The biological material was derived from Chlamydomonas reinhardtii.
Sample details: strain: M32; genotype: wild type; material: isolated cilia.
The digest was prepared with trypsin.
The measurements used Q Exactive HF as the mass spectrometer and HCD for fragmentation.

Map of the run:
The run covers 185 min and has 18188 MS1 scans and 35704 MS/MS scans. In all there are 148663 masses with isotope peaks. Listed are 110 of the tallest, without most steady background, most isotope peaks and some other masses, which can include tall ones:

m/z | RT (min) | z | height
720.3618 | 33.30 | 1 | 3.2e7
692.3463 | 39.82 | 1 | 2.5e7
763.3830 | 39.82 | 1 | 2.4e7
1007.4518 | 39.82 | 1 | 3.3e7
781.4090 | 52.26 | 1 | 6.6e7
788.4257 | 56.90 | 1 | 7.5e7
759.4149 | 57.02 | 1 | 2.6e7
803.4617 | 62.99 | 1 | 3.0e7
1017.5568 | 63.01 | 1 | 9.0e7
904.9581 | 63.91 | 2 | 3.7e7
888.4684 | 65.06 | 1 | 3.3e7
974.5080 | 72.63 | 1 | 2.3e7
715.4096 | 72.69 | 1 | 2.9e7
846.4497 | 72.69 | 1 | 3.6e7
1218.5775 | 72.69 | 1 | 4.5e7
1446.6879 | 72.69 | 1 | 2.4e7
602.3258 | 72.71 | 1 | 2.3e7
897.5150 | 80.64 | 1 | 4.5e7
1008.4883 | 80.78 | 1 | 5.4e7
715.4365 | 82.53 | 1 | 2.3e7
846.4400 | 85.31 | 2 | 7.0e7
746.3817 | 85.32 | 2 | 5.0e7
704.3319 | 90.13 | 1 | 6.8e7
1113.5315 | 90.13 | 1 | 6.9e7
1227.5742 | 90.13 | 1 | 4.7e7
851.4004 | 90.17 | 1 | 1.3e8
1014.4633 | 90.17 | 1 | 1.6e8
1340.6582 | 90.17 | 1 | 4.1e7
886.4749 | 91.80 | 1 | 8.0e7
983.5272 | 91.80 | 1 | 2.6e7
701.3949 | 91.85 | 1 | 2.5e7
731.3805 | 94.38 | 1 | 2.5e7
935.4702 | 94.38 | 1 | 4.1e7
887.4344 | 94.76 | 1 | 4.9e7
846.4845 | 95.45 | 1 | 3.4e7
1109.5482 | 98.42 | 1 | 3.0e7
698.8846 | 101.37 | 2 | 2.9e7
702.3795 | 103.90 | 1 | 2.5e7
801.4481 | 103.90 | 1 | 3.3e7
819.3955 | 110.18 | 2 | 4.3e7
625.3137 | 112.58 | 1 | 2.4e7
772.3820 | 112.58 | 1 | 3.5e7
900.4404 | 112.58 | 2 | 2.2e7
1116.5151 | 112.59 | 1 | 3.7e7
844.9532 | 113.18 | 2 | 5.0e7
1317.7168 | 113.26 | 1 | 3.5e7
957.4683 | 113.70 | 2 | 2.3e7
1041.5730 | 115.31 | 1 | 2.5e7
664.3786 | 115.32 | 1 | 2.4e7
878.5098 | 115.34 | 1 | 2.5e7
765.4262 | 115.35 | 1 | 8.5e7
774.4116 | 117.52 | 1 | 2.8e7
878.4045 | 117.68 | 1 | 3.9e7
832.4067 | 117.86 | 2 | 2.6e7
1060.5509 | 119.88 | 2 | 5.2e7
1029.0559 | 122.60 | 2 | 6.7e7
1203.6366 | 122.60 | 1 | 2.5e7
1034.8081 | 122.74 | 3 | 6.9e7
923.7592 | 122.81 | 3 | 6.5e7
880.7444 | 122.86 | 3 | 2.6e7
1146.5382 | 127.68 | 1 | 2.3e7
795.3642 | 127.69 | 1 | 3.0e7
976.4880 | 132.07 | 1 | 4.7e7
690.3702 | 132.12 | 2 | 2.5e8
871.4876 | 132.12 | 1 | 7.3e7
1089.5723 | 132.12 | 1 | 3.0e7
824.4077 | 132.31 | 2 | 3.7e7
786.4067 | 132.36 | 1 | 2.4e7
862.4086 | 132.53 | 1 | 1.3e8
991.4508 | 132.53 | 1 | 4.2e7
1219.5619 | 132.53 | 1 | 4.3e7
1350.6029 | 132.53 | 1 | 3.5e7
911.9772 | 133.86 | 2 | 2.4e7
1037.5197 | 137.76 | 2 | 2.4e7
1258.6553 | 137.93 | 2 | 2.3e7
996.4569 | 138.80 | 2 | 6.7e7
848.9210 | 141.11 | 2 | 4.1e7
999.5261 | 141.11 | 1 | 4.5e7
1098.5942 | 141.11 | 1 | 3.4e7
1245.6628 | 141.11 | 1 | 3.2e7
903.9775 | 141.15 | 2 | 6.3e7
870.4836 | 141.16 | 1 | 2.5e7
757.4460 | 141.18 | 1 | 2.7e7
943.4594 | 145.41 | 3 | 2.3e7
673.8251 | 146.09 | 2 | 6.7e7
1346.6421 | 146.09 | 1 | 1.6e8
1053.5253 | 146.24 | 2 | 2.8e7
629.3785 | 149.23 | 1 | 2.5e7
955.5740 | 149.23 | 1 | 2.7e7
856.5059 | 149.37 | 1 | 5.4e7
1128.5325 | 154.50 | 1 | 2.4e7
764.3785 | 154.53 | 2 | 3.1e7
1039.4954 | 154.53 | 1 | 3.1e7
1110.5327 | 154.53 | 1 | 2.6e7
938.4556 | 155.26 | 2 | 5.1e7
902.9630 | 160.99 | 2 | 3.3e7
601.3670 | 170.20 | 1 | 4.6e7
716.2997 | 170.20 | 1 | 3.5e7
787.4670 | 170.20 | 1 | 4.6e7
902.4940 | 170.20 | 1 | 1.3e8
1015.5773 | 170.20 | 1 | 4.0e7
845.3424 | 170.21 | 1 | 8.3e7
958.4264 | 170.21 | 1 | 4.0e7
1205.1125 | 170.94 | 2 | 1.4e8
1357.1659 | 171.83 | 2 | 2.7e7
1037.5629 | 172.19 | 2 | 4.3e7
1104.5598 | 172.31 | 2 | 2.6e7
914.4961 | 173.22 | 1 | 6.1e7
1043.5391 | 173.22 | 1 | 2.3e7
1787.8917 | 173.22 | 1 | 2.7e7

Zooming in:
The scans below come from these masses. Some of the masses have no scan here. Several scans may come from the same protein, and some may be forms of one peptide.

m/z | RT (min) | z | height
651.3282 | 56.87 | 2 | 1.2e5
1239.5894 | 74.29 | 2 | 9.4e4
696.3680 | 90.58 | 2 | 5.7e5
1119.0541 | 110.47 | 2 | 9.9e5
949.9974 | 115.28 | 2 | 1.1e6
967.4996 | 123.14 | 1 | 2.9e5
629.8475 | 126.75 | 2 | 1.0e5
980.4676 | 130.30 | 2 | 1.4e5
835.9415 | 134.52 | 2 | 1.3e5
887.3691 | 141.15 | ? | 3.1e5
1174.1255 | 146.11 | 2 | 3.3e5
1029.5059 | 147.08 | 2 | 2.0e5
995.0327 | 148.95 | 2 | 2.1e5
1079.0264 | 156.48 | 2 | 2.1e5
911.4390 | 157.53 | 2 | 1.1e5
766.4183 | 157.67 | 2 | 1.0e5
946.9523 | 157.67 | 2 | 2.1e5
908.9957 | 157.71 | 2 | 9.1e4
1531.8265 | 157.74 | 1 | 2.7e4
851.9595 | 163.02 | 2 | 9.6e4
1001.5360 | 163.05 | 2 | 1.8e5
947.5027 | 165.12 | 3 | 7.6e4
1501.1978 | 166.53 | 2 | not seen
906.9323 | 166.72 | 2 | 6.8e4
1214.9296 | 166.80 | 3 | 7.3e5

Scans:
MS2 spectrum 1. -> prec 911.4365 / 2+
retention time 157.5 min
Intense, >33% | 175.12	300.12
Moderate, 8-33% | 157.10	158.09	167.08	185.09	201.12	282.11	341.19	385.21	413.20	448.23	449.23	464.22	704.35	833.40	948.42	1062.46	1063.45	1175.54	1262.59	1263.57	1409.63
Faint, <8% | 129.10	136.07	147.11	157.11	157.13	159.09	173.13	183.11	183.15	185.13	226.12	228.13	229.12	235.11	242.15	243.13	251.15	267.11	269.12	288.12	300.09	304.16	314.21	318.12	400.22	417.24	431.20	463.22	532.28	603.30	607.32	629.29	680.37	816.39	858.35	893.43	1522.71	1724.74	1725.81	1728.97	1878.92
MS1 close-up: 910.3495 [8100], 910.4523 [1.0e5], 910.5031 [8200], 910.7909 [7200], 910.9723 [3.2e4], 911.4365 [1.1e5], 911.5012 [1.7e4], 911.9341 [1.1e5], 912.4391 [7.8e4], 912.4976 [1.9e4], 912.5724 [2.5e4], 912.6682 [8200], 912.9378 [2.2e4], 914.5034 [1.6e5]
Best candidate: PSDLFSLNDETGELER, probability 99%
Source protein: Flagellar radial spoke protein 4 (RSP4, Q01656)
Assignments: [(300.12, "b3"), (175.12, "y1"), (1262.59, "y11"), (282.11, "b3-H2O"), (833.40, "y7"), (1062.46, "y9"), (385.21, "a4"), (413.20, "b4"), (1409.63, "y12"), (1175.54, "y10"), (157.10, "a2"), (201.12, "internal SL"), (704.35, "y6"), (167.08, "b2-H2O"), (948.42, "y8"), (185.09, "b2"), (158.09, "y1-NH3"), (1522.71, "y13"), (463.22, "internal SDLF"), (603.30, "y5"), (417.24, "y3"), (288.12, "internal ETG"), (304.16, "y2"), (157.11, "y1-H2O"), (629.29, "b6-H2O"), (173.13, "internal SL-CO"), (228.13, "internal LN"), (235.11, "internal FS"), (229.12, "internal DL"), (400.22, "y3-NH3"), (183.11, "internal SL-H2O"), (243.13, "internal EL")]

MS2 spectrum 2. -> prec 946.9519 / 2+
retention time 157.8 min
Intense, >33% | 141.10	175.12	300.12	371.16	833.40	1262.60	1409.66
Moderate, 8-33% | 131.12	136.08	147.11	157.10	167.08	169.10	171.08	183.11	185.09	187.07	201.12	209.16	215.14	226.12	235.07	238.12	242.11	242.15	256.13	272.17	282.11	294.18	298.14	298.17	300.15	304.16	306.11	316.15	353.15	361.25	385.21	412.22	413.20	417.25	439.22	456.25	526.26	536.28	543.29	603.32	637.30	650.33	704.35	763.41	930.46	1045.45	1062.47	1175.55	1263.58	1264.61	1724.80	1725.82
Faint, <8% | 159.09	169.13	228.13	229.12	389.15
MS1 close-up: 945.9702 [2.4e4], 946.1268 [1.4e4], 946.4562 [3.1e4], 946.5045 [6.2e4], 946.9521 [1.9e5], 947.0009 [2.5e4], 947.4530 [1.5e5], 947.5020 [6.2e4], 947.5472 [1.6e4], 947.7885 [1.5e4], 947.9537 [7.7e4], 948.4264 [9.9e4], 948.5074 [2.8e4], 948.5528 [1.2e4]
Compared with scan 1, this peptide measures about 71.03 Da heavier. The peaks in common include that scan's y3, y5, y6, y7, y9, y10, y11 and y12. Shifted by that mass: scan 1's b2 to 256.13 (b3 here), b3 to 371.16 (b4 here).
Best candidate: APSDLFSLNDETGELER, probability 99%
Source protein: Flagellar radial spoke protein 4 (RSP4, Q01656)
Assignments: [(300.12, "internal PSD"), (175.12, "y1"), (833.40, "y7"), (1262.60, "y11"), (141.10, "a2"), (1409.66, "y12"), (371.16, "b4"), (169.10, "b2"), (704.35, "y6"), (282.11, "internal PSD-H2O"), (413.20, "internal PSDL"), (1062.47, "y9"), (1175.55, "y10"), (417.25, "y3"), (1045.45, "y9-NH3"), (238.12, "b3-H2O"), (603.32, "y5"), (1724.80, "y15"), (300.15, "internal GEL"), (353.15, "b4-H2O"), (298.14, "internal SDL-H2O"), (256.13, "b3"), (304.16, "y2"), (316.15, "internal SDL"), (228.13, "a3")]

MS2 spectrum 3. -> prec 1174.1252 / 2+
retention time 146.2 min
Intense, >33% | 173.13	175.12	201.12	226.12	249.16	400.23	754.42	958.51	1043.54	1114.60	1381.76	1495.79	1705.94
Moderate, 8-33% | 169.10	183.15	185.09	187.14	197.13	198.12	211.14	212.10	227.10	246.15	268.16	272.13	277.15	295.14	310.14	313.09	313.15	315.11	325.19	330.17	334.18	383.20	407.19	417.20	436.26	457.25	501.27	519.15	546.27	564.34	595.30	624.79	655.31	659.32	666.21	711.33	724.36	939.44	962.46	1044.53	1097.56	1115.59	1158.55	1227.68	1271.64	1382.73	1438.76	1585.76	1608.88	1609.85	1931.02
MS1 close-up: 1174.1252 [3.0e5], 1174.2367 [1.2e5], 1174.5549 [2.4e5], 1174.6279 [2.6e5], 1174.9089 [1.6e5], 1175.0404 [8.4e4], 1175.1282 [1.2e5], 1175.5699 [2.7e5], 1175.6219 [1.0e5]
Best candidate: SLESPQPLGGPGLGVGFPGVTPQR, probability 99%
Source protein: EF-hand domain-containing protein (CHLRE_01g051050v5, A8HNF2)
Assignments: [(1705.94, "y18"), (226.12, "internal PQ"), (175.12, "y1"), (754.42, "y7"), (1495.79, "y16"), (1114.60, "y11"), (1381.76, "y14"), (173.13, "a2"), (201.12, "b2"), (958.51, "y9"), (400.23, "y3"), (1438.76, "y15"), (183.15, "internal PL-CO"), (501.27, "y4"), (313.15, "internal SPQ"), (383.20, "y3-NH3"), (198.12, "internal PQ-CO"), (185.09, "internal SP"), (330.17, "b3"), (1227.68, "y12"), (417.20, "b4"), (1097.56, "y11-NH3"), (211.14, "internal PL"), (268.16, "internal PLG"), (436.26, "internal PQPL"), (212.10, "internal GGP"), (295.14, "internal SPQ-H2O"), (325.19, "internal PLGG"), (1608.88, "y17")]

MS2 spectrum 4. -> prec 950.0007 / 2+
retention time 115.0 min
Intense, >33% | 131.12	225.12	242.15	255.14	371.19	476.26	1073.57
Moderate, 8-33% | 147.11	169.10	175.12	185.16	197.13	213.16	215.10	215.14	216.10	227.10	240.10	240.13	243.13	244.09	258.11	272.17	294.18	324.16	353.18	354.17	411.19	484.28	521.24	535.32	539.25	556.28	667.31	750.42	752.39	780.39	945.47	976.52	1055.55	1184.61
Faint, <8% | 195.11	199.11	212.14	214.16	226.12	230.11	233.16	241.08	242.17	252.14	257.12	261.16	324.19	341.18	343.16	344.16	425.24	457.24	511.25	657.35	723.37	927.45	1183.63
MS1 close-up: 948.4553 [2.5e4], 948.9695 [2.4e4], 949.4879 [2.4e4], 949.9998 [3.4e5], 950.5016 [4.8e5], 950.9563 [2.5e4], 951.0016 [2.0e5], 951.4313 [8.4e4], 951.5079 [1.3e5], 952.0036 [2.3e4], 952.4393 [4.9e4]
Best candidate: LQELVDQPPESQQLFK, probability 99%
Source protein: Ubiquitin-like domain-containing protein (CHLRE_12g554750v5, A0A2K3D5V9)
Assignments: [(242.15, "b2"), (371.19, "b3"), (1073.57, "y9"), (225.12, "b2-NH3"), (667.31, "internal PPESQQ"), (324.16, "internal PPE"), (354.17, "b3-NH3"), (353.18, "b3-H2O"), (976.52, "y8"), (539.25, "internal PPESQ"), (147.11, "y1"), (294.18, "y2"), (411.19, "internal PPES"), (1184.61, "y10-NH3"), (484.28, "b4"), (535.32, "y4"), (1055.55, "y9-H2O"), (750.42, "y6"), (214.16, "a2"), (343.16, "internal VDQ"), (344.16, "internal SQQ"), (457.24, "internal SQQL")]

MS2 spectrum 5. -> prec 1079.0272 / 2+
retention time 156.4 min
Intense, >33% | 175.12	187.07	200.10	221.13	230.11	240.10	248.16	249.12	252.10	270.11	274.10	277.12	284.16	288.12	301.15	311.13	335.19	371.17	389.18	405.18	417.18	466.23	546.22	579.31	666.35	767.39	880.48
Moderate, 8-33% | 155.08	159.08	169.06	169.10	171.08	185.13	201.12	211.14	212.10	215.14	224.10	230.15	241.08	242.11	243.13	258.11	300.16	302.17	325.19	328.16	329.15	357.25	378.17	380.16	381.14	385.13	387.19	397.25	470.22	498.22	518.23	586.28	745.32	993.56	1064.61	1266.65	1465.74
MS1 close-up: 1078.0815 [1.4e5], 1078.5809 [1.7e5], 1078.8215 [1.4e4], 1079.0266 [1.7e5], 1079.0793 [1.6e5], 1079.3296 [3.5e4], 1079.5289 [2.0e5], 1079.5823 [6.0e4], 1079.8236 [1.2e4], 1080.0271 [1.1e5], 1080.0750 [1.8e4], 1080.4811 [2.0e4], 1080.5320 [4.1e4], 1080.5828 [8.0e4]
Best candidate: EGTFEQAQSDALLTSLMSTK, probability 99%
Source protein: EF-hand domain-containing protein (CHLRE_01g051050v5, A8HNF2)
Assignments: [(466.23, "y4"), (270.11, "b3-H2O"), (335.19, "y3"), (767.39, "y7"), (311.13, "internal EQA-H2O"), (248.16, "y2"), (666.35, "y6"), (417.18, "b4-H2O"), (579.31, "y5"), (187.07, "b2"), (546.22, "b5-H2O"), (880.48, "y8"), (288.12, "b3"), (284.16, "internal LTS-H2O"), (405.18, "internal FEQ"), (274.10, "internal SDA"), (1266.65, "y12"), (169.06, "b2-H2O"), (300.16, "internal DAL"), (745.32, "b7-H2O"), (387.19, "internal SDAL"), (159.08, "a2"), (993.56, "y9"), (1465.74, "y14"), (230.15, "y2-H2O"), (1064.61, "y10"), (302.17, "internal LTS"), (329.15, "internal EQA"), (328.16, "internal QAQ")]

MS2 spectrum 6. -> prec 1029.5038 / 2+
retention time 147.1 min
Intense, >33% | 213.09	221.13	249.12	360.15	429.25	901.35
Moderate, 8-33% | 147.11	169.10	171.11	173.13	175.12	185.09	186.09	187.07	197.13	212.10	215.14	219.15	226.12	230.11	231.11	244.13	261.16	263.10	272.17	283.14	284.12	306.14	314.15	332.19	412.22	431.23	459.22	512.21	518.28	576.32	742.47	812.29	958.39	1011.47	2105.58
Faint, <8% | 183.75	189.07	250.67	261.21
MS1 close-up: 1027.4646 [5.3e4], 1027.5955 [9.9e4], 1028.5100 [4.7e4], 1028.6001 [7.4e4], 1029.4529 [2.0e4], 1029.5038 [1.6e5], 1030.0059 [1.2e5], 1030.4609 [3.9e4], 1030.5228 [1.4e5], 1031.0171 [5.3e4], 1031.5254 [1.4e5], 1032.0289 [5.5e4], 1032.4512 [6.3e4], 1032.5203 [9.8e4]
Best candidate: TFGEPDFVIYNAGAFPANK, probability 90%
Source protein: phosphoenolpyruvate carboxykinase (ATP) (CHLRE_02g141400v5, A8J0N7)
Assignments: [(221.13, "a2"), (429.25, "y4"), (360.15, "internal PDF"), (249.12, "b2"), (306.14, "b3"), (261.16, "y2"), (314.15, "internal NAGA"), (576.32, "y5"), (284.12, "internal GEP"), (459.22, "internal PDFV"), (147.11, "y1"), (412.22, "y4-NH3"), (332.19, "y3"), (283.14, "internal PAN"), (231.11, "b2-H2O"), (244.13, "y2-NH3")]

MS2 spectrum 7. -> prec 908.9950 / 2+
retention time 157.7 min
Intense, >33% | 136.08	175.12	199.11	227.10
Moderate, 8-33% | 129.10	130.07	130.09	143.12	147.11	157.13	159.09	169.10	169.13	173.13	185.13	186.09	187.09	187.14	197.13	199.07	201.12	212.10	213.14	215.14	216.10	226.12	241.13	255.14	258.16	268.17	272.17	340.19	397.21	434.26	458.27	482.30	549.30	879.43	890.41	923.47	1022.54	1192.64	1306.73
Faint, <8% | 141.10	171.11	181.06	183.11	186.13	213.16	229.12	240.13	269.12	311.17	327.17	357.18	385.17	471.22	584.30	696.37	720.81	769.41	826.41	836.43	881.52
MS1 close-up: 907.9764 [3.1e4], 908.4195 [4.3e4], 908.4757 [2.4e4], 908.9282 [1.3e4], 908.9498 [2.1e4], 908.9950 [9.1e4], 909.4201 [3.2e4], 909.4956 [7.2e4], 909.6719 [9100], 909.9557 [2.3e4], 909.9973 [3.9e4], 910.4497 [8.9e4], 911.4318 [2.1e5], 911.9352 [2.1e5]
Best candidate: WVPEIGLVSSSLDSSIK, probability 90%
Source protein: EF-hand domain-containing protein (CHLRE_13g562800v5, A0A2K3CZ36)
Assignments: [(258.16, "a2"), (159.09, "imm(W)"), (129.10, "y1-H2O"), (147.11, "y1"), (923.47, "y9"), (434.26, "y4"), (1192.64, "y12"), (130.09, "y1-NH3"), (1022.54, "y10"), (549.30, "y5"), (836.43, "y8")]

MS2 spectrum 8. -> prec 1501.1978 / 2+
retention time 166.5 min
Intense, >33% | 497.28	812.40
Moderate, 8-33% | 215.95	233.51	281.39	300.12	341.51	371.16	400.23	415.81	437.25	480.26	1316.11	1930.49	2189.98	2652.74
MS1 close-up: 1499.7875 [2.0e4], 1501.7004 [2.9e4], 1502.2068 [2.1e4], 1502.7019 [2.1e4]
Best candidate: APSDLFSLNDETGELERAEDWEPPAGR, probability 60%; alternatively none of these, probability 40%
Source protein: Flagellar radial spoke protein 4 (RSP4, Q01656), if the peptide is right
Assignments: [(497.28, "y5"), (812.40, "y7"), (2189.98, "b20"), (371.16, "b4"), (1316.11, "y23++"), (400.23, "y4"), (480.26, "y5-NH3"), (300.12, "internal PSD")]

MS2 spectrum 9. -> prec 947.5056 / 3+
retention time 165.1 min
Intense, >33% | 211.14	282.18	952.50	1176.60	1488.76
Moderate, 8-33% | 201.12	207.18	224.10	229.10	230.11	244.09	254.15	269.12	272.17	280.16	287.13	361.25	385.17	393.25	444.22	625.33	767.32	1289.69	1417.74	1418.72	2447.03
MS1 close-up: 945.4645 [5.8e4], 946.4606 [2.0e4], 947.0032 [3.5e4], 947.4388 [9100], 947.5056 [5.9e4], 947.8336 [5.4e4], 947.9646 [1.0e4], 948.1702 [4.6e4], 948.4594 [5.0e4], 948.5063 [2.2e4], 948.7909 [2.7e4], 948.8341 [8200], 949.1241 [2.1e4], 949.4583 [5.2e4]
Best candidate: PLAQSLGLTQDEVAGALSHPMVHELAR, probability 90%
Source protein: EF-hand domain-containing protein (CHLRE_01g051050v5, A8HNF2)
Assignments: [(211.14, "b2"), (952.50, "y8"), (1488.76, "y14"), (282.18, "b3"), (1176.60, "y10"), (1289.69, "y11"), (1417.74, "y13"), (244.09, "internal QD"), (269.12, "internal AQS-H2O"), (625.33, "y5"), (201.12, "internal SL"), (287.13, "internal AQS"), (230.11, "internal TQ"), (229.10, "internal PM")]

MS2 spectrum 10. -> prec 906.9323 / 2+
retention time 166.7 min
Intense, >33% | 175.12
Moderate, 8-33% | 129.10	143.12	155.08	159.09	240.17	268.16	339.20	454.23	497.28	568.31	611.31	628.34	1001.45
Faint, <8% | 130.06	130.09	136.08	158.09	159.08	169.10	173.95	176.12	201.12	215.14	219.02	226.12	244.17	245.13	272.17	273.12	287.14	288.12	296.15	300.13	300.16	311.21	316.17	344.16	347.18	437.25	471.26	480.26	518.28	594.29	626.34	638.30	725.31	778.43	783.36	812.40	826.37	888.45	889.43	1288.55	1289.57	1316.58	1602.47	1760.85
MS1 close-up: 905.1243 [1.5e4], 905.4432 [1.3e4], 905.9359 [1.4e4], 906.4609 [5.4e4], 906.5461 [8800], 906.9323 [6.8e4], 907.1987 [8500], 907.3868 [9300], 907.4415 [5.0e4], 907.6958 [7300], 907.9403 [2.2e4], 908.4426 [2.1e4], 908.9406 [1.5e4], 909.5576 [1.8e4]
Best candidate: TGELERAEDWEPPAGR, probability 90%
Source protein: Flagellar radial spoke protein 4 (RSP4, Q01656)
Assignments: [(175.12, "y1"), (497.28, "y5"), (159.09, "imm(W)"), (1001.45, "b9"), (1316.58, "b11"), (812.40, "y7"), (288.12, "b3"), (226.12, "internal PAG"), (176.12, "y1 M+1"), (480.26, "y5-NH3"), (158.09, "y1-NH3"), (300.16, "internal GEL"), (159.08, "b2"), (626.34, "y6")]

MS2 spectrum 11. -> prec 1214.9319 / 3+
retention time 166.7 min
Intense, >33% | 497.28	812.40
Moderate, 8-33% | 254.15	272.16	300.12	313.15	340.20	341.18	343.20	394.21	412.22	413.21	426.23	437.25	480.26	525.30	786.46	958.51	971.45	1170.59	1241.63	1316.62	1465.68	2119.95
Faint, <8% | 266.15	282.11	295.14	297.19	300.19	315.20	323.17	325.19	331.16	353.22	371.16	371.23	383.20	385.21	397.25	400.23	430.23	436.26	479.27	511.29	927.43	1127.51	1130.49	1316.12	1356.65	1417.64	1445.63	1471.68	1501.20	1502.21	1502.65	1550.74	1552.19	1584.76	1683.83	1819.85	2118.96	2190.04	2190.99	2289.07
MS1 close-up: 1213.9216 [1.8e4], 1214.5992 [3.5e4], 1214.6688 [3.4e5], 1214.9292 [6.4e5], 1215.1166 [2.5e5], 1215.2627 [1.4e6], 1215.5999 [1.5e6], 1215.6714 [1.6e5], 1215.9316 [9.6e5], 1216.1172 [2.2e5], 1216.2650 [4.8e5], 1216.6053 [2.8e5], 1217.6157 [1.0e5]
Best candidate: ISAATVVAPSDLFSLNDETGELERAEDWEPPAGR, probability 90%
Source protein: Flagellar radial spoke protein 4 (RSP4, Q01656)
Assignments: [(497.28, "y5"), (812.40, "y7"), (254.15, "b3-H2O"), (300.12, "internal PSD"), (480.26, "y5-NH3"), (1316.62, "y23++ M+1"), (971.45, "y17++"), (426.23, "b5-H2O"), (1465.68, "y26++"), (272.16, "b3"), (525.30, "b6-H2O"), (343.20, "b4"), (413.21, "internal PSDL"), (325.19, "b4-H2O"), (1316.12, "y23++"), (331.16, "internal SAAT"), (400.23, "y4"), (1501.20, "y27++"), (1127.51, "y10"), (1550.74, "y28++"), (927.43, "y8"), (371.23, "internal ATVV"), (300.19, "internal TVV"), (383.20, "y4-NH3"), (371.16, "internal APSD"), (323.17, "internal PPAG"), (266.15, "internal PPA"), (282.11, "internal PSD-H2O"), (315.20, "a4")]

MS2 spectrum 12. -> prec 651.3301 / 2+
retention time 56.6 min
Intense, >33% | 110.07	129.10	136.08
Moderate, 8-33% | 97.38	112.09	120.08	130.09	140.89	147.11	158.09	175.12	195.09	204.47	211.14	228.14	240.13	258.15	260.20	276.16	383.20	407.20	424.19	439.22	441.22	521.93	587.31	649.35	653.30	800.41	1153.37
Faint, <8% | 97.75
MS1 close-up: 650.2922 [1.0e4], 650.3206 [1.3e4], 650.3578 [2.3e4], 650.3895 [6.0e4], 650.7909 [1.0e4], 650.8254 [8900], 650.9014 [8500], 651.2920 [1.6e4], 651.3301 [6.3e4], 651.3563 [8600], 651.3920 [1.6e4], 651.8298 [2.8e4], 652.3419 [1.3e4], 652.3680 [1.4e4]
Best candidate: HGSAAQTPLYEK, probability 99%
Source protein: Uncharacterized protein (CHLRE_12g495550v5, A8JDM3)
Assignments: [(110.07, "imm(H)"), (136.08, "imm(Y)"), (129.10, "y1-H2O"), (195.09, "b2"), (147.11, "y1"), (130.09, "y1-NH3"), (653.30, "b7"), (649.35, "y5"), (276.16, "y2"), (424.19, "b5"), (439.22, "y3"), (211.14, "internal PL"), (258.15, "y2-H2O")]

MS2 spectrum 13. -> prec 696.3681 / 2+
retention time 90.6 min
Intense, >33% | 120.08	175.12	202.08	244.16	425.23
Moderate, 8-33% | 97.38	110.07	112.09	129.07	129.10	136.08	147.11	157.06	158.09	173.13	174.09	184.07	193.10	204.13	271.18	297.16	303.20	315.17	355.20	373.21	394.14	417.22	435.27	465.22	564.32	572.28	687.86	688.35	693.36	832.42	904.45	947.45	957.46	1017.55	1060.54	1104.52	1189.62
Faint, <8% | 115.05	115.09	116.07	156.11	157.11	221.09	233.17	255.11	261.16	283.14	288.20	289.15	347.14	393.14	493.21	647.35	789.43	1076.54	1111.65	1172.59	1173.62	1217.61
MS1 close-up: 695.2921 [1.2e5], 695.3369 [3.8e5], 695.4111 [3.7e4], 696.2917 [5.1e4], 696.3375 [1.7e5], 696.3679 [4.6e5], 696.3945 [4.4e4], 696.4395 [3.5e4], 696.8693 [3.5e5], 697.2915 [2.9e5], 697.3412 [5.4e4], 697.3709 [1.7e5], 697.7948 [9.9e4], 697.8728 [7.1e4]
Best candidate: NSLIDREEFIR, probability 99%
Source protein: EF-hand domain-containing protein (CHLRE_01g051050v5, A8HNF2)
Assignments: [(175.12, "y1"), (425.23, "y6++"), (202.08, "b2"), (120.08, "imm(F)"), (947.45, "y7-NH3"), (174.09, "a2"), (158.09, "y1-NH3"), (315.17, "b3"), (687.86, "parent-NH3++"), (112.09, "imm(R-NH3)"), (1060.54, "y8-NH3"), (957.46, "b8"), (435.27, "y3"), (1104.52, "b9"), (297.16, "b3-H2O"), (693.36, "y5"), (184.07, "b2-H2O"), (564.32, "y4"), (271.18, "y2-NH3"), (1189.62, "a10"), (832.42, "y6-NH3"), (261.16, "internal FI"), (288.20, "y2"), (233.17, "internal FI-CO"), (1076.54, "a9"), (1217.61, "b10"), (157.11, "y1-H2O"), (1173.62, "y9-NH3")]

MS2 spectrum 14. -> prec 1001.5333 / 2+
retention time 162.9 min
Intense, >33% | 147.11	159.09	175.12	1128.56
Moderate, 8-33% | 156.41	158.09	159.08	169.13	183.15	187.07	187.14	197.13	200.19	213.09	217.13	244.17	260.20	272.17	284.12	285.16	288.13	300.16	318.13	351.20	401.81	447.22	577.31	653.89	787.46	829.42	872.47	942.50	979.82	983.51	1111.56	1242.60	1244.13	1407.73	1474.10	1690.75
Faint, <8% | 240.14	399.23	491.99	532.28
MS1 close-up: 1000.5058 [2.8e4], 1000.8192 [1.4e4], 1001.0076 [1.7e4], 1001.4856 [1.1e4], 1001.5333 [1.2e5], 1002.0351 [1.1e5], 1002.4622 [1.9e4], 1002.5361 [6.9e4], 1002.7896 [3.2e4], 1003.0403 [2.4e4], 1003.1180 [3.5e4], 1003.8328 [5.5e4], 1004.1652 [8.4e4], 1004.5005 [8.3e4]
Best candidate: ADLFIERPADPVTWMIK, probability 99%
Source protein: Uncharacterized protein (CHLRE_12g495550v5, A8JDM3)
Assignments: [(159.09, "imm(W)"), (1128.56, "b10"), (147.11, "y1"), (300.16, "b3"), (260.20, "y2"), (942.50, "b8"), (169.13, "internal PV-CO"), (288.13, "internal TW"), (1407.73, "b13-H2O"), (187.07, "b2"), (159.08, "a2"), (577.31, "y4"), (447.22, "b4"), (213.09, "internal DP"), (197.13, "internal PV"), (318.13, "internal WM"), (284.12, "internal PAD")]

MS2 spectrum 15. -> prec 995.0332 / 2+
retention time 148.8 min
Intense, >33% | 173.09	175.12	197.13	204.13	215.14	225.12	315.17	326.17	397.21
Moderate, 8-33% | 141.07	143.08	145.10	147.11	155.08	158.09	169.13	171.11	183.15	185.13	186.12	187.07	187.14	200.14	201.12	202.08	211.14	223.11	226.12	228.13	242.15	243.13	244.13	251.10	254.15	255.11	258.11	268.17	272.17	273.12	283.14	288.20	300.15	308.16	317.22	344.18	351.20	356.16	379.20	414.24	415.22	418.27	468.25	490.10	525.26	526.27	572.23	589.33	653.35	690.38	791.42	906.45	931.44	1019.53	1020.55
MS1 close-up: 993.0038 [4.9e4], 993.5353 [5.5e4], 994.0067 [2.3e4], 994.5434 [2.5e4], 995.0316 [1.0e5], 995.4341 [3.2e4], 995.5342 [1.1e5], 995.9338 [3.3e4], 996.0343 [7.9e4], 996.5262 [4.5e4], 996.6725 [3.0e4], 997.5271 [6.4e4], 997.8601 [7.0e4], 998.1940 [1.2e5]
Best candidate: ELTAAGLSNLIDTTGNTIGK, probability 99%
Source protein: Glycine--tRNA ligase (CHLRE_05g233800v5, A0A2K3DRT1)
Assignments: [(215.14, "a2"), (326.17, "b3-H2O"), (204.13, "y2"), (225.12, "b2-H2O"), (315.17, "internal LSN"), (397.21, "b4-H2O"), (244.13, "internal TAA"), (317.22, "y3"), (243.13, "b2"), (791.42, "y8"), (147.11, "y1"), (906.45, "y9"), (226.12, "internal TAA-H2O"), (589.33, "y6"), (273.12, "internal TGN"), (690.38, "y7"), (468.25, "b5-H2O"), (525.26, "b6-H2O"), (344.18, "b3"), (1020.55, "y10 M+1"), (418.27, "y4"), (242.15, "internal AGL"), (415.22, "b4"), (1019.53, "y10"), (255.11, "internal TGN-H2O"), (186.12, "y2-H2O")]

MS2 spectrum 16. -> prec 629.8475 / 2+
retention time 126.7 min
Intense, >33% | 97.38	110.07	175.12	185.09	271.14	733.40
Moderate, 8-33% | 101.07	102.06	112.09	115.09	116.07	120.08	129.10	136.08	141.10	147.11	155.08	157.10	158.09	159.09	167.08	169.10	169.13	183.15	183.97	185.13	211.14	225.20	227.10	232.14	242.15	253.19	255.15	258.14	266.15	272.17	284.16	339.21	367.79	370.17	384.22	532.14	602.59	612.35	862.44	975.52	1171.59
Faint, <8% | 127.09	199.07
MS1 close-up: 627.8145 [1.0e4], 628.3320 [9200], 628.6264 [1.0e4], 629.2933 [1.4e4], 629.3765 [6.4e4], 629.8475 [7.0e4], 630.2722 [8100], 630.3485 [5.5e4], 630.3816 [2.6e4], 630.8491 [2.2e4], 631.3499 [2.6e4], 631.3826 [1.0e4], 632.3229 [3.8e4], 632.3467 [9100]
Best candidate: PSVIEPSFGIGR, probability 99%
Source protein: Glycine--tRNA ligase (CHLRE_05g233800v5, A0A2K3DRT1)
Assignments: [(175.12, "y1"), (733.40, "y7"), (185.09, "b2"), (167.08, "b2-H2O"), (120.08, "imm(F)"), (112.09, "imm(R-NH3)"), (284.16, "b3"), (158.09, "y1-NH3"), (266.15, "b3-H2O"), (232.14, "y2"), (975.52, "y9"), (862.44, "y8"), (102.06, "imm(E)"), (157.10, "a2")]

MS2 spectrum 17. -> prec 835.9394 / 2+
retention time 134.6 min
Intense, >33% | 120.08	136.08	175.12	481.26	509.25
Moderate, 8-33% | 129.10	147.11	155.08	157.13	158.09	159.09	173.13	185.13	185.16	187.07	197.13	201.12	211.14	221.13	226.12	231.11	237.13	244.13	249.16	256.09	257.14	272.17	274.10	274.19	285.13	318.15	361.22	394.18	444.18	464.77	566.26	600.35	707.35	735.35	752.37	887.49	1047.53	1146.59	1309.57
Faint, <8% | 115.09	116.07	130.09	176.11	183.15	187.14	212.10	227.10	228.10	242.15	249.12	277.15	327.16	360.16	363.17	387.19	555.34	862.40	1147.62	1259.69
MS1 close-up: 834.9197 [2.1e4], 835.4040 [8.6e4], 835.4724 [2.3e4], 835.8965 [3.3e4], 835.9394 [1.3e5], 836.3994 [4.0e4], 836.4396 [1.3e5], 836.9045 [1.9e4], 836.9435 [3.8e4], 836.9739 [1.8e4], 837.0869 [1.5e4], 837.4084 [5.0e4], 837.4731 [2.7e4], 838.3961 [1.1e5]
Best candidate: FTYLVC[+57.0215]SSLGGPLTR, probability 99%
Source protein: Flagellar radial spoke protein 4 (RSP4, Q01656)
Assignments: [(136.08, "imm(Y)"), (175.12, "y1"), (120.08, "imm(F)"), (231.11, "b2-H2O"), (1047.53, "y10"), (394.18, "b3-H2O"), (1146.59, "y11"), (158.09, "y1-NH3"), (887.49, "y9"), (221.13, "a2"), (600.35, "y6"), (212.10, "internal GGP"), (249.12, "b2")]

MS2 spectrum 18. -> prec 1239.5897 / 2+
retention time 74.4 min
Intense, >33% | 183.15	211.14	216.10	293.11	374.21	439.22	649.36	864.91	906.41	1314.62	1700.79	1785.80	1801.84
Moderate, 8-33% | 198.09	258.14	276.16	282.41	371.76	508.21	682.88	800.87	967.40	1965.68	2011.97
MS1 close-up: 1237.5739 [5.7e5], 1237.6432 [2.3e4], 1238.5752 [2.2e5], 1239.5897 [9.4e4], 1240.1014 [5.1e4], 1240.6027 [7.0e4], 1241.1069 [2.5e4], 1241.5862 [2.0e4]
Compared with scan 12, this peptide measures about 1176.52 Da heavier. Recurring here: scan 12's y2, y3 and y5.
Best candidate: [+42.0106]-SSQYSESRPLHGSAAQTPLYEK, probability 90%
Source protein: Uncharacterized protein (CHLRE_12g495550v5, A8JDM3)
Assignments: [(649.36, "y5"), (211.14, "internal PL"), (183.15, "internal PL-CO"), (439.22, "y3"), (216.10, "internal SQ"), (906.41, "b17-H2O++"), (864.91, "b16++"), (374.21, "internal PLY"), (293.11, "internal YE"), (1314.62, "b11"), (508.21, "b4"), (967.40, "b8"), (800.87, "b15++"), (258.14, "y2-H2O"), (276.16, "y2"), (198.09, "internal SQ-H2O")]

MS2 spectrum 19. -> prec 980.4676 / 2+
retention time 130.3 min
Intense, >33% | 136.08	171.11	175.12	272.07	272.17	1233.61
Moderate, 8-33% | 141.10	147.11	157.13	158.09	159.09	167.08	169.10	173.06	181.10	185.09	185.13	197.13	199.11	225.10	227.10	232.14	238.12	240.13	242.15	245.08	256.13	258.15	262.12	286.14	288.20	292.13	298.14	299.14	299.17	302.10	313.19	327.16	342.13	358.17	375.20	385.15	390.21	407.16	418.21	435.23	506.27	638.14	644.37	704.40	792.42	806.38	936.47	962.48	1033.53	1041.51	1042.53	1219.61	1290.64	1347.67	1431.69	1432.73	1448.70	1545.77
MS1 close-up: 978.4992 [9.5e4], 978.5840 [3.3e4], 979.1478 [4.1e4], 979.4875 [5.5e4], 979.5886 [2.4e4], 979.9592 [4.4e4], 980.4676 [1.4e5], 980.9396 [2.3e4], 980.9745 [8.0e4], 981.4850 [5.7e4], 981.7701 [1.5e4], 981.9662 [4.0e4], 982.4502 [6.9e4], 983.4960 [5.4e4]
Best candidate: IGDEPTGAWAEEVVAPYR, probability 90%
Source protein: DJ-1/PfpI domain-containing protein (CHLRE_01g004900v5, A0A2K3E4Y8)
Assignments: [(175.12, "y1"), (136.08, "imm(Y)"), (171.11, "b2"), (1033.53, "y9"), (435.23, "y3"), (1545.77, "y14"), (962.48, "y8"), (1219.61, "y10"), (506.27, "y4"), (199.11, "internal PT"), (181.10, "internal PT-H2O"), (286.14, "b3"), (1347.67, "y12"), (141.10, "internal AP-CO"), (169.10, "internal AP"), (1431.69, "y13-NH3"), (158.09, "y1-NH3"), (1448.70, "y13"), (256.13, "internal PTG"), (327.16, "internal PTGA"), (258.15, "a3"), (227.10, "internal EP"), (342.13, "internal DEP"), (1290.64, "y11"), (704.40, "y6"), (245.08, "internal DE"), (418.21, "y3-NH3"), (238.12, "internal PTG-H2O"), (159.09, "imm(W)"), (173.06, "internal GD"), (302.10, "internal GDE")]

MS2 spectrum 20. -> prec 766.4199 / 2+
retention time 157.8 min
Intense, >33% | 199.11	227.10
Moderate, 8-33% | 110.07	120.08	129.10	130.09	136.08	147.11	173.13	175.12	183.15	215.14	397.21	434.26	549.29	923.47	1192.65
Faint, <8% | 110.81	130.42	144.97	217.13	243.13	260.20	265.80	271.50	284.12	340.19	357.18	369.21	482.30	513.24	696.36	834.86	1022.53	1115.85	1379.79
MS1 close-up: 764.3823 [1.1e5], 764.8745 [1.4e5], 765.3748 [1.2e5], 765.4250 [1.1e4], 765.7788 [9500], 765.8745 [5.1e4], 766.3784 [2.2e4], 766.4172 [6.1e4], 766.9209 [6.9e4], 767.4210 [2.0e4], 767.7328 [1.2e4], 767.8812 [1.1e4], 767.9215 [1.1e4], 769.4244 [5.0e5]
Compared with scan 7, this peptide measures about 285.15 Da lighter. Shared peaks include scan 7's y1, y4, y5, y9 and y12.
Best candidate: PEIGLVSSSLDSSIK, probability 99%
Source protein: EF-hand domain-containing protein (CHLRE_13g562800v5, A0A2K3CZ36)
Assignments: [(227.10, "b2"), (199.11, "a2"), (923.47, "y9"), (147.11, "y1"), (129.10, "y1-H2O"), (434.26, "y4"), (397.21, "b4"), (1192.65, "y12"), (130.09, "y1-NH3"), (549.29, "y5"), (215.14, "internal EI-CO"), (260.20, "y2"), (340.19, "b3"), (243.13, "internal EI"), (369.21, "a4")]

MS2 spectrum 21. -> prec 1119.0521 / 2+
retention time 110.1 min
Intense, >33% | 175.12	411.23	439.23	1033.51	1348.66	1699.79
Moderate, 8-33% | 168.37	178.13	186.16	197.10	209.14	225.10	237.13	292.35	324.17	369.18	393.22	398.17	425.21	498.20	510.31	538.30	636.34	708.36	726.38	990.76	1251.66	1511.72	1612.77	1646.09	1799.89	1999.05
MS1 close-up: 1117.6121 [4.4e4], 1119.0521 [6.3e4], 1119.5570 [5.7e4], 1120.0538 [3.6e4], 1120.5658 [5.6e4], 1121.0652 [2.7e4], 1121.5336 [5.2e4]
Best candidate: LTSHVSTYPAFPGNEANYLR, probability 90%
Source protein: Flagellar radial spoke protein 4 (RSP4, Q01656)
Assignments: [(1348.66, "y12"), (1699.79, "y15"), (439.23, "b4"), (411.23, "a4"), (175.12, "y1"), (1033.51, "y9"), (225.10, "internal SH"), (538.30, "b5"), (1511.72, "y13"), (324.17, "internal SHV"), (197.10, "internal SH-CO"), (510.31, "a5"), (425.21, "internal TSHV"), (636.34, "y5"), (398.17, "internal PGNE"), (237.13, "internal HV"), (1612.77, "y14"), (209.14, "internal HV-CO"), (708.36, "b7-H2O"), (726.38, "b7")]

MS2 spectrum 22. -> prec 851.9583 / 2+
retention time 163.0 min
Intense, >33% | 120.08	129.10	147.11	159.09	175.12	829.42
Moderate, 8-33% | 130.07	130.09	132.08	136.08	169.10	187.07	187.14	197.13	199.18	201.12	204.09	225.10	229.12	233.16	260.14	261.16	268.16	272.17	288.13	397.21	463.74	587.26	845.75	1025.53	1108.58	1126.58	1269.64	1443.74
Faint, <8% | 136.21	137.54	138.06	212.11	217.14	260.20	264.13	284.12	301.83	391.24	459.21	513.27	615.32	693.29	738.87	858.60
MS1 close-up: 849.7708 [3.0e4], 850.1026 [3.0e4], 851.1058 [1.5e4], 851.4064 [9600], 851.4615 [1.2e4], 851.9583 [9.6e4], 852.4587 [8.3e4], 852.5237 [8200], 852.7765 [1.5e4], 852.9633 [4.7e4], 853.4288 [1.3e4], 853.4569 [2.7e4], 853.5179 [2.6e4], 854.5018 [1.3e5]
Compared with scan 14, the neutral mass is about 299.15 Da lighter. Shared peaks include scan 14's y1 and y2. Moved by the same mass: that scan's b10 to 829.42 (b7 here).
Best candidate: FIERPADPVTWMIK, probability 99%
Source protein: Uncharacterized protein (CHLRE_12g495550v5, A8JDM3)
Assignments: [(829.42, "b7"), (159.09, "imm(W)"), (120.08, "imm(F)"), (129.10, "y1-H2O"), (147.11, "y1"), (130.09, "y1-NH3"), (233.16, "a2"), (1108.58, "b10-H2O"), (169.10, "internal PA"), (1126.58, "b10"), (201.12, "internal VT"), (288.13, "internal TW"), (197.13, "internal PV"), (1025.53, "b9"), (187.07, "internal AD"), (261.16, "b2"), (260.14, "internal TW-CO"), (463.74, "b8++"), (391.24, "y3"), (260.20, "y2"), (513.27, "b9++"), (284.12, "internal PAD")]

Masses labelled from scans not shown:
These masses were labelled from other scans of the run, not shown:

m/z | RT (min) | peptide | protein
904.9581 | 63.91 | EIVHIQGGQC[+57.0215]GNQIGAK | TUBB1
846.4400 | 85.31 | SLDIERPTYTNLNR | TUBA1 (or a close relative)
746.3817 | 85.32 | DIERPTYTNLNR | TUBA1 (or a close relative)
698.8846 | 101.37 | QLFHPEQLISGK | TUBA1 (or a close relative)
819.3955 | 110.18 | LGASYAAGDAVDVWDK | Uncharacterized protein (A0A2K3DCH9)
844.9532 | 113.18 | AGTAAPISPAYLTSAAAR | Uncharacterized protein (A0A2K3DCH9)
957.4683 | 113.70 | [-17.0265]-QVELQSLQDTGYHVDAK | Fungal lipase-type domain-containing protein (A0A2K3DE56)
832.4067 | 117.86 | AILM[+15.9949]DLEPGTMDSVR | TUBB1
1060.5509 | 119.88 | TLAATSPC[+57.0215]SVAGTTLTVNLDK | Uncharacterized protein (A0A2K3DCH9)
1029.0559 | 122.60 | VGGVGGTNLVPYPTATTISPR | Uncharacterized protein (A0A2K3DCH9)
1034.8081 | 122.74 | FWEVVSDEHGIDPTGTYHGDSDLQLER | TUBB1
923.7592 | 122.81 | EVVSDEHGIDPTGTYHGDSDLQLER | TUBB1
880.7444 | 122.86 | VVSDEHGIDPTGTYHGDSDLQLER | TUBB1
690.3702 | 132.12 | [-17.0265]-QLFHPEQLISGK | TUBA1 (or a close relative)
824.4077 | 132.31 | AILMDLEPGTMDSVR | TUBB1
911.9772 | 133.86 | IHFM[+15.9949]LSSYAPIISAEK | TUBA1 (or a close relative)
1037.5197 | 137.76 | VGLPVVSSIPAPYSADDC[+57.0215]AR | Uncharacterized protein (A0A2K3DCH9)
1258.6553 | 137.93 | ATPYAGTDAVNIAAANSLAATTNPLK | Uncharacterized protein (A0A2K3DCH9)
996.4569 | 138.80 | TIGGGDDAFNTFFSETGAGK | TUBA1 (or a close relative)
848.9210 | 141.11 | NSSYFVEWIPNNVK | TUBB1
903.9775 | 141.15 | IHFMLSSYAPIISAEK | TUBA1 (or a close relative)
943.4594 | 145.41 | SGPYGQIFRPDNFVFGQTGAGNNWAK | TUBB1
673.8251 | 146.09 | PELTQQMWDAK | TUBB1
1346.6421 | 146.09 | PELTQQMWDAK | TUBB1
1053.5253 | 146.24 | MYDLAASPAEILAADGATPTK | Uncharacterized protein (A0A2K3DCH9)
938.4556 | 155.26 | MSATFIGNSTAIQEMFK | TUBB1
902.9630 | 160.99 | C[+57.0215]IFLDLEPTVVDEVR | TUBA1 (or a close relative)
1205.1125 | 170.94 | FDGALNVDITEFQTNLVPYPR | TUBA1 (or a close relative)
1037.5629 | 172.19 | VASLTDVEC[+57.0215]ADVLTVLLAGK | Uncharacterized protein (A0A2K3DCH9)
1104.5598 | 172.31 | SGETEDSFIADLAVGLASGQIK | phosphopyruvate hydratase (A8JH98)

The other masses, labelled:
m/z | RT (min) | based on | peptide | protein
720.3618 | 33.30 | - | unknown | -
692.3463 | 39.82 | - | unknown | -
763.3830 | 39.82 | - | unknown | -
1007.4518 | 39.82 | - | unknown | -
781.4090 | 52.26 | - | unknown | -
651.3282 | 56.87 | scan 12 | HGSAAQTPLYEK | Uncharacterized protein (A8JDM3)
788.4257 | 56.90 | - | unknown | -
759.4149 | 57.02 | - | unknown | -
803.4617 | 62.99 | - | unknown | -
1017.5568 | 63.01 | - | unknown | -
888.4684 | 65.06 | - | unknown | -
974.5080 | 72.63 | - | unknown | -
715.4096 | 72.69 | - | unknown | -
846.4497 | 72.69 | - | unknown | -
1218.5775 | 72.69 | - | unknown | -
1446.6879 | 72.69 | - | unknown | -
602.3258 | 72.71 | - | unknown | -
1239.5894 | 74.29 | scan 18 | [+42.0106]-SSQYSESRPLHGSAAQTPLYEK | Uncharacterized protein (A8JDM3)
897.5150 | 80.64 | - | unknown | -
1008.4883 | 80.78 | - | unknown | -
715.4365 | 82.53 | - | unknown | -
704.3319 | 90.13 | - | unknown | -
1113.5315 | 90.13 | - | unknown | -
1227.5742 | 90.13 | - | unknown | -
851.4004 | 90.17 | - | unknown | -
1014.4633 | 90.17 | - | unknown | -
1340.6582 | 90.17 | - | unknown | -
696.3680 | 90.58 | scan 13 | NSLIDREEFIR | EF-hand domain-containing protein (A8HNF2)
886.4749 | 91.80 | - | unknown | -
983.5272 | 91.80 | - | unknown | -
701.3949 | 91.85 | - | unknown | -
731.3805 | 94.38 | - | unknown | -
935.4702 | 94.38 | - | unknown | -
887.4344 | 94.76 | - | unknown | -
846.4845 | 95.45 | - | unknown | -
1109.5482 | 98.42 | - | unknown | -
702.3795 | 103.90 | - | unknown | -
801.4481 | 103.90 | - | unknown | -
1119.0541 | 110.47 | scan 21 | LTSHVSTYPAFPGNEANYLR | RSP4
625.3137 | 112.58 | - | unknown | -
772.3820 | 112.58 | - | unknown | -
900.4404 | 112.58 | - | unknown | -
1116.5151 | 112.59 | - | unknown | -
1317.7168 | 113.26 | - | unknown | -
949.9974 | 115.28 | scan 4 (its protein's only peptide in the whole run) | LQELVDQPPESQQLFK | Ubiquitin-like domain-containing protein (A0A2K3D5V9) (rests on one peptide)
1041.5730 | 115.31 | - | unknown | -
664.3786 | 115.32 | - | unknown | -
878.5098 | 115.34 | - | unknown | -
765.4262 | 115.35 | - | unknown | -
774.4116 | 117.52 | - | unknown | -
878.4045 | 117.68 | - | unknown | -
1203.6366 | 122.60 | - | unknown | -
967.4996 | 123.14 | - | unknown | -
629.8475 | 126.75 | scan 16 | PSVIEPSFGIGR | Glycine--tRNA ligase (A0A2K3DRT1)
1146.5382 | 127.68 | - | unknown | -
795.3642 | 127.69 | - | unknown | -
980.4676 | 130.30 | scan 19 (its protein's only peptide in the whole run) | IGDEPTGAWAEEVVAPYR | DJ-1/PfpI domain-containing protein (A0A2K3E4Y8) (rests on one peptide)
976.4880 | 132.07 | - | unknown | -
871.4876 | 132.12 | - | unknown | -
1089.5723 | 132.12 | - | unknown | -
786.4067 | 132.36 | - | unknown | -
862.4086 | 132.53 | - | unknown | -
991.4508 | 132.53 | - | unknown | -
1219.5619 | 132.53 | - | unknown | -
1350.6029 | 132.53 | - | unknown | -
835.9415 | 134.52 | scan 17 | FTYLVC[+57.0215]SSLGGPLTR | RSP4
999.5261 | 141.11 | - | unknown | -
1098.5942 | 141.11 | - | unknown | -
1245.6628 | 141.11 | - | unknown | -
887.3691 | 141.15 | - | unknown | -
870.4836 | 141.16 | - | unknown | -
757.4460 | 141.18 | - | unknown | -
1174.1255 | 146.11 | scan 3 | SLESPQPLGGPGLGVGFPGVTPQR | EF-hand domain-containing protein (A8HNF2)
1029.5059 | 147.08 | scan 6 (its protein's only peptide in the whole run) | TFGEPDFVIYNAGAFPANK | phosphoenolpyruvate carboxykinase (ATP) (A8J0N7) (rests on one peptide)
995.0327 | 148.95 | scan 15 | ELTAAGLSNLIDTTGNTIGK | Glycine--tRNA ligase (A0A2K3DRT1)
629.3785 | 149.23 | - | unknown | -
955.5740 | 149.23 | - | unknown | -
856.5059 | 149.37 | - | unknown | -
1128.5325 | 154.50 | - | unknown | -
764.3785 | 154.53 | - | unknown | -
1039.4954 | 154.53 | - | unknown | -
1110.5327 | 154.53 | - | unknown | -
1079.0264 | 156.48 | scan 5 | EGTFEQAQSDALLTSLMSTK | EF-hand domain-containing protein (A8HNF2)
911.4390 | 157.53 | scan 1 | PSDLFSLNDETGELER | RSP4
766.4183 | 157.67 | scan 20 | PEIGLVSSSLDSSIK | EF-hand domain-containing protein (A0A2K3CZ36)
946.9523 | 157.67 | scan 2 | APSDLFSLNDETGELER | RSP4
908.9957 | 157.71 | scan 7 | WVPEIGLVSSSLDSSIK | EF-hand domain-containing protein (A0A2K3CZ36)
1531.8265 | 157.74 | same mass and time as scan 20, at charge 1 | PEIGLVSSSLDSSIK | EF-hand domain-containing protein (A0A2K3CZ36)
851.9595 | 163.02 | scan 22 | FIERPADPVTWMIK | Uncharacterized protein (A8JDM3)
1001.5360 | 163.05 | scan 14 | ADLFIERPADPVTWMIK | Uncharacterized protein (A8JDM3)
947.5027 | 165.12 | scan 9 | PLAQSLGLTQDEVAGALSHPMVHELAR | EF-hand domain-containing protein (A8HNF2)
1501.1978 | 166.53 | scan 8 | APSDLFSLNDETGELERAEDWEPPAGR (uncertain) | RSP4, if the peptide is right
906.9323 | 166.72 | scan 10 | TGELERAEDWEPPAGR | RSP4
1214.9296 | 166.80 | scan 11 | ISAATVVAPSDLFSLNDETGELERAEDWEPPAGR | RSP4
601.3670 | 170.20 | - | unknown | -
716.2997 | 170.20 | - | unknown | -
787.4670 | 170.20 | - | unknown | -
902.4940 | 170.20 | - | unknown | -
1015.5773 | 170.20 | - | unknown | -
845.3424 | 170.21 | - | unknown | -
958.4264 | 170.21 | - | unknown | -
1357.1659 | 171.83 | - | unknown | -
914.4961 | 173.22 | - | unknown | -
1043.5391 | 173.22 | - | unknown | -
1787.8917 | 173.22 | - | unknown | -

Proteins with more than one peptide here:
- Scans 1, 2, 10, 11, 17 and 21: 6 peptides of Flagellar radial spoke protein 4 (RSP4, Q01656). These scans cover residues 216-230, 253-272 and 278-311 of its 465 residues. Scan 8 may belong here too.
- Scans 3, 5, 9 and 13: 4 peptides of EF-hand domain-containing protein (CHLRE_01g051050v5, A8HNF2). These scans cover residues 149-172, 202-221, 241-251 and 317-343 of its 758 residues.
- Scans 7 and 20: 2 peptides of EF-hand domain-containing protein (CHLRE_13g562800v5, A0A2K3CZ36). These scans cover residues 267-283 of its 999 residues.
- Scans 12, 14, 18 and 22: 4 peptides of Uncharacterized protein (CHLRE_12g495550v5, A8JDM3). These scans cover residues 2-23 and 42-58 of its 70 residues.
- Scans 15 and 16: 2 peptides of Glycine--tRNA ligase (CHLRE_05g233800v5, A0A2K3DRT1). These scans cover residues 532-543 and 597-616 of its 692 residues.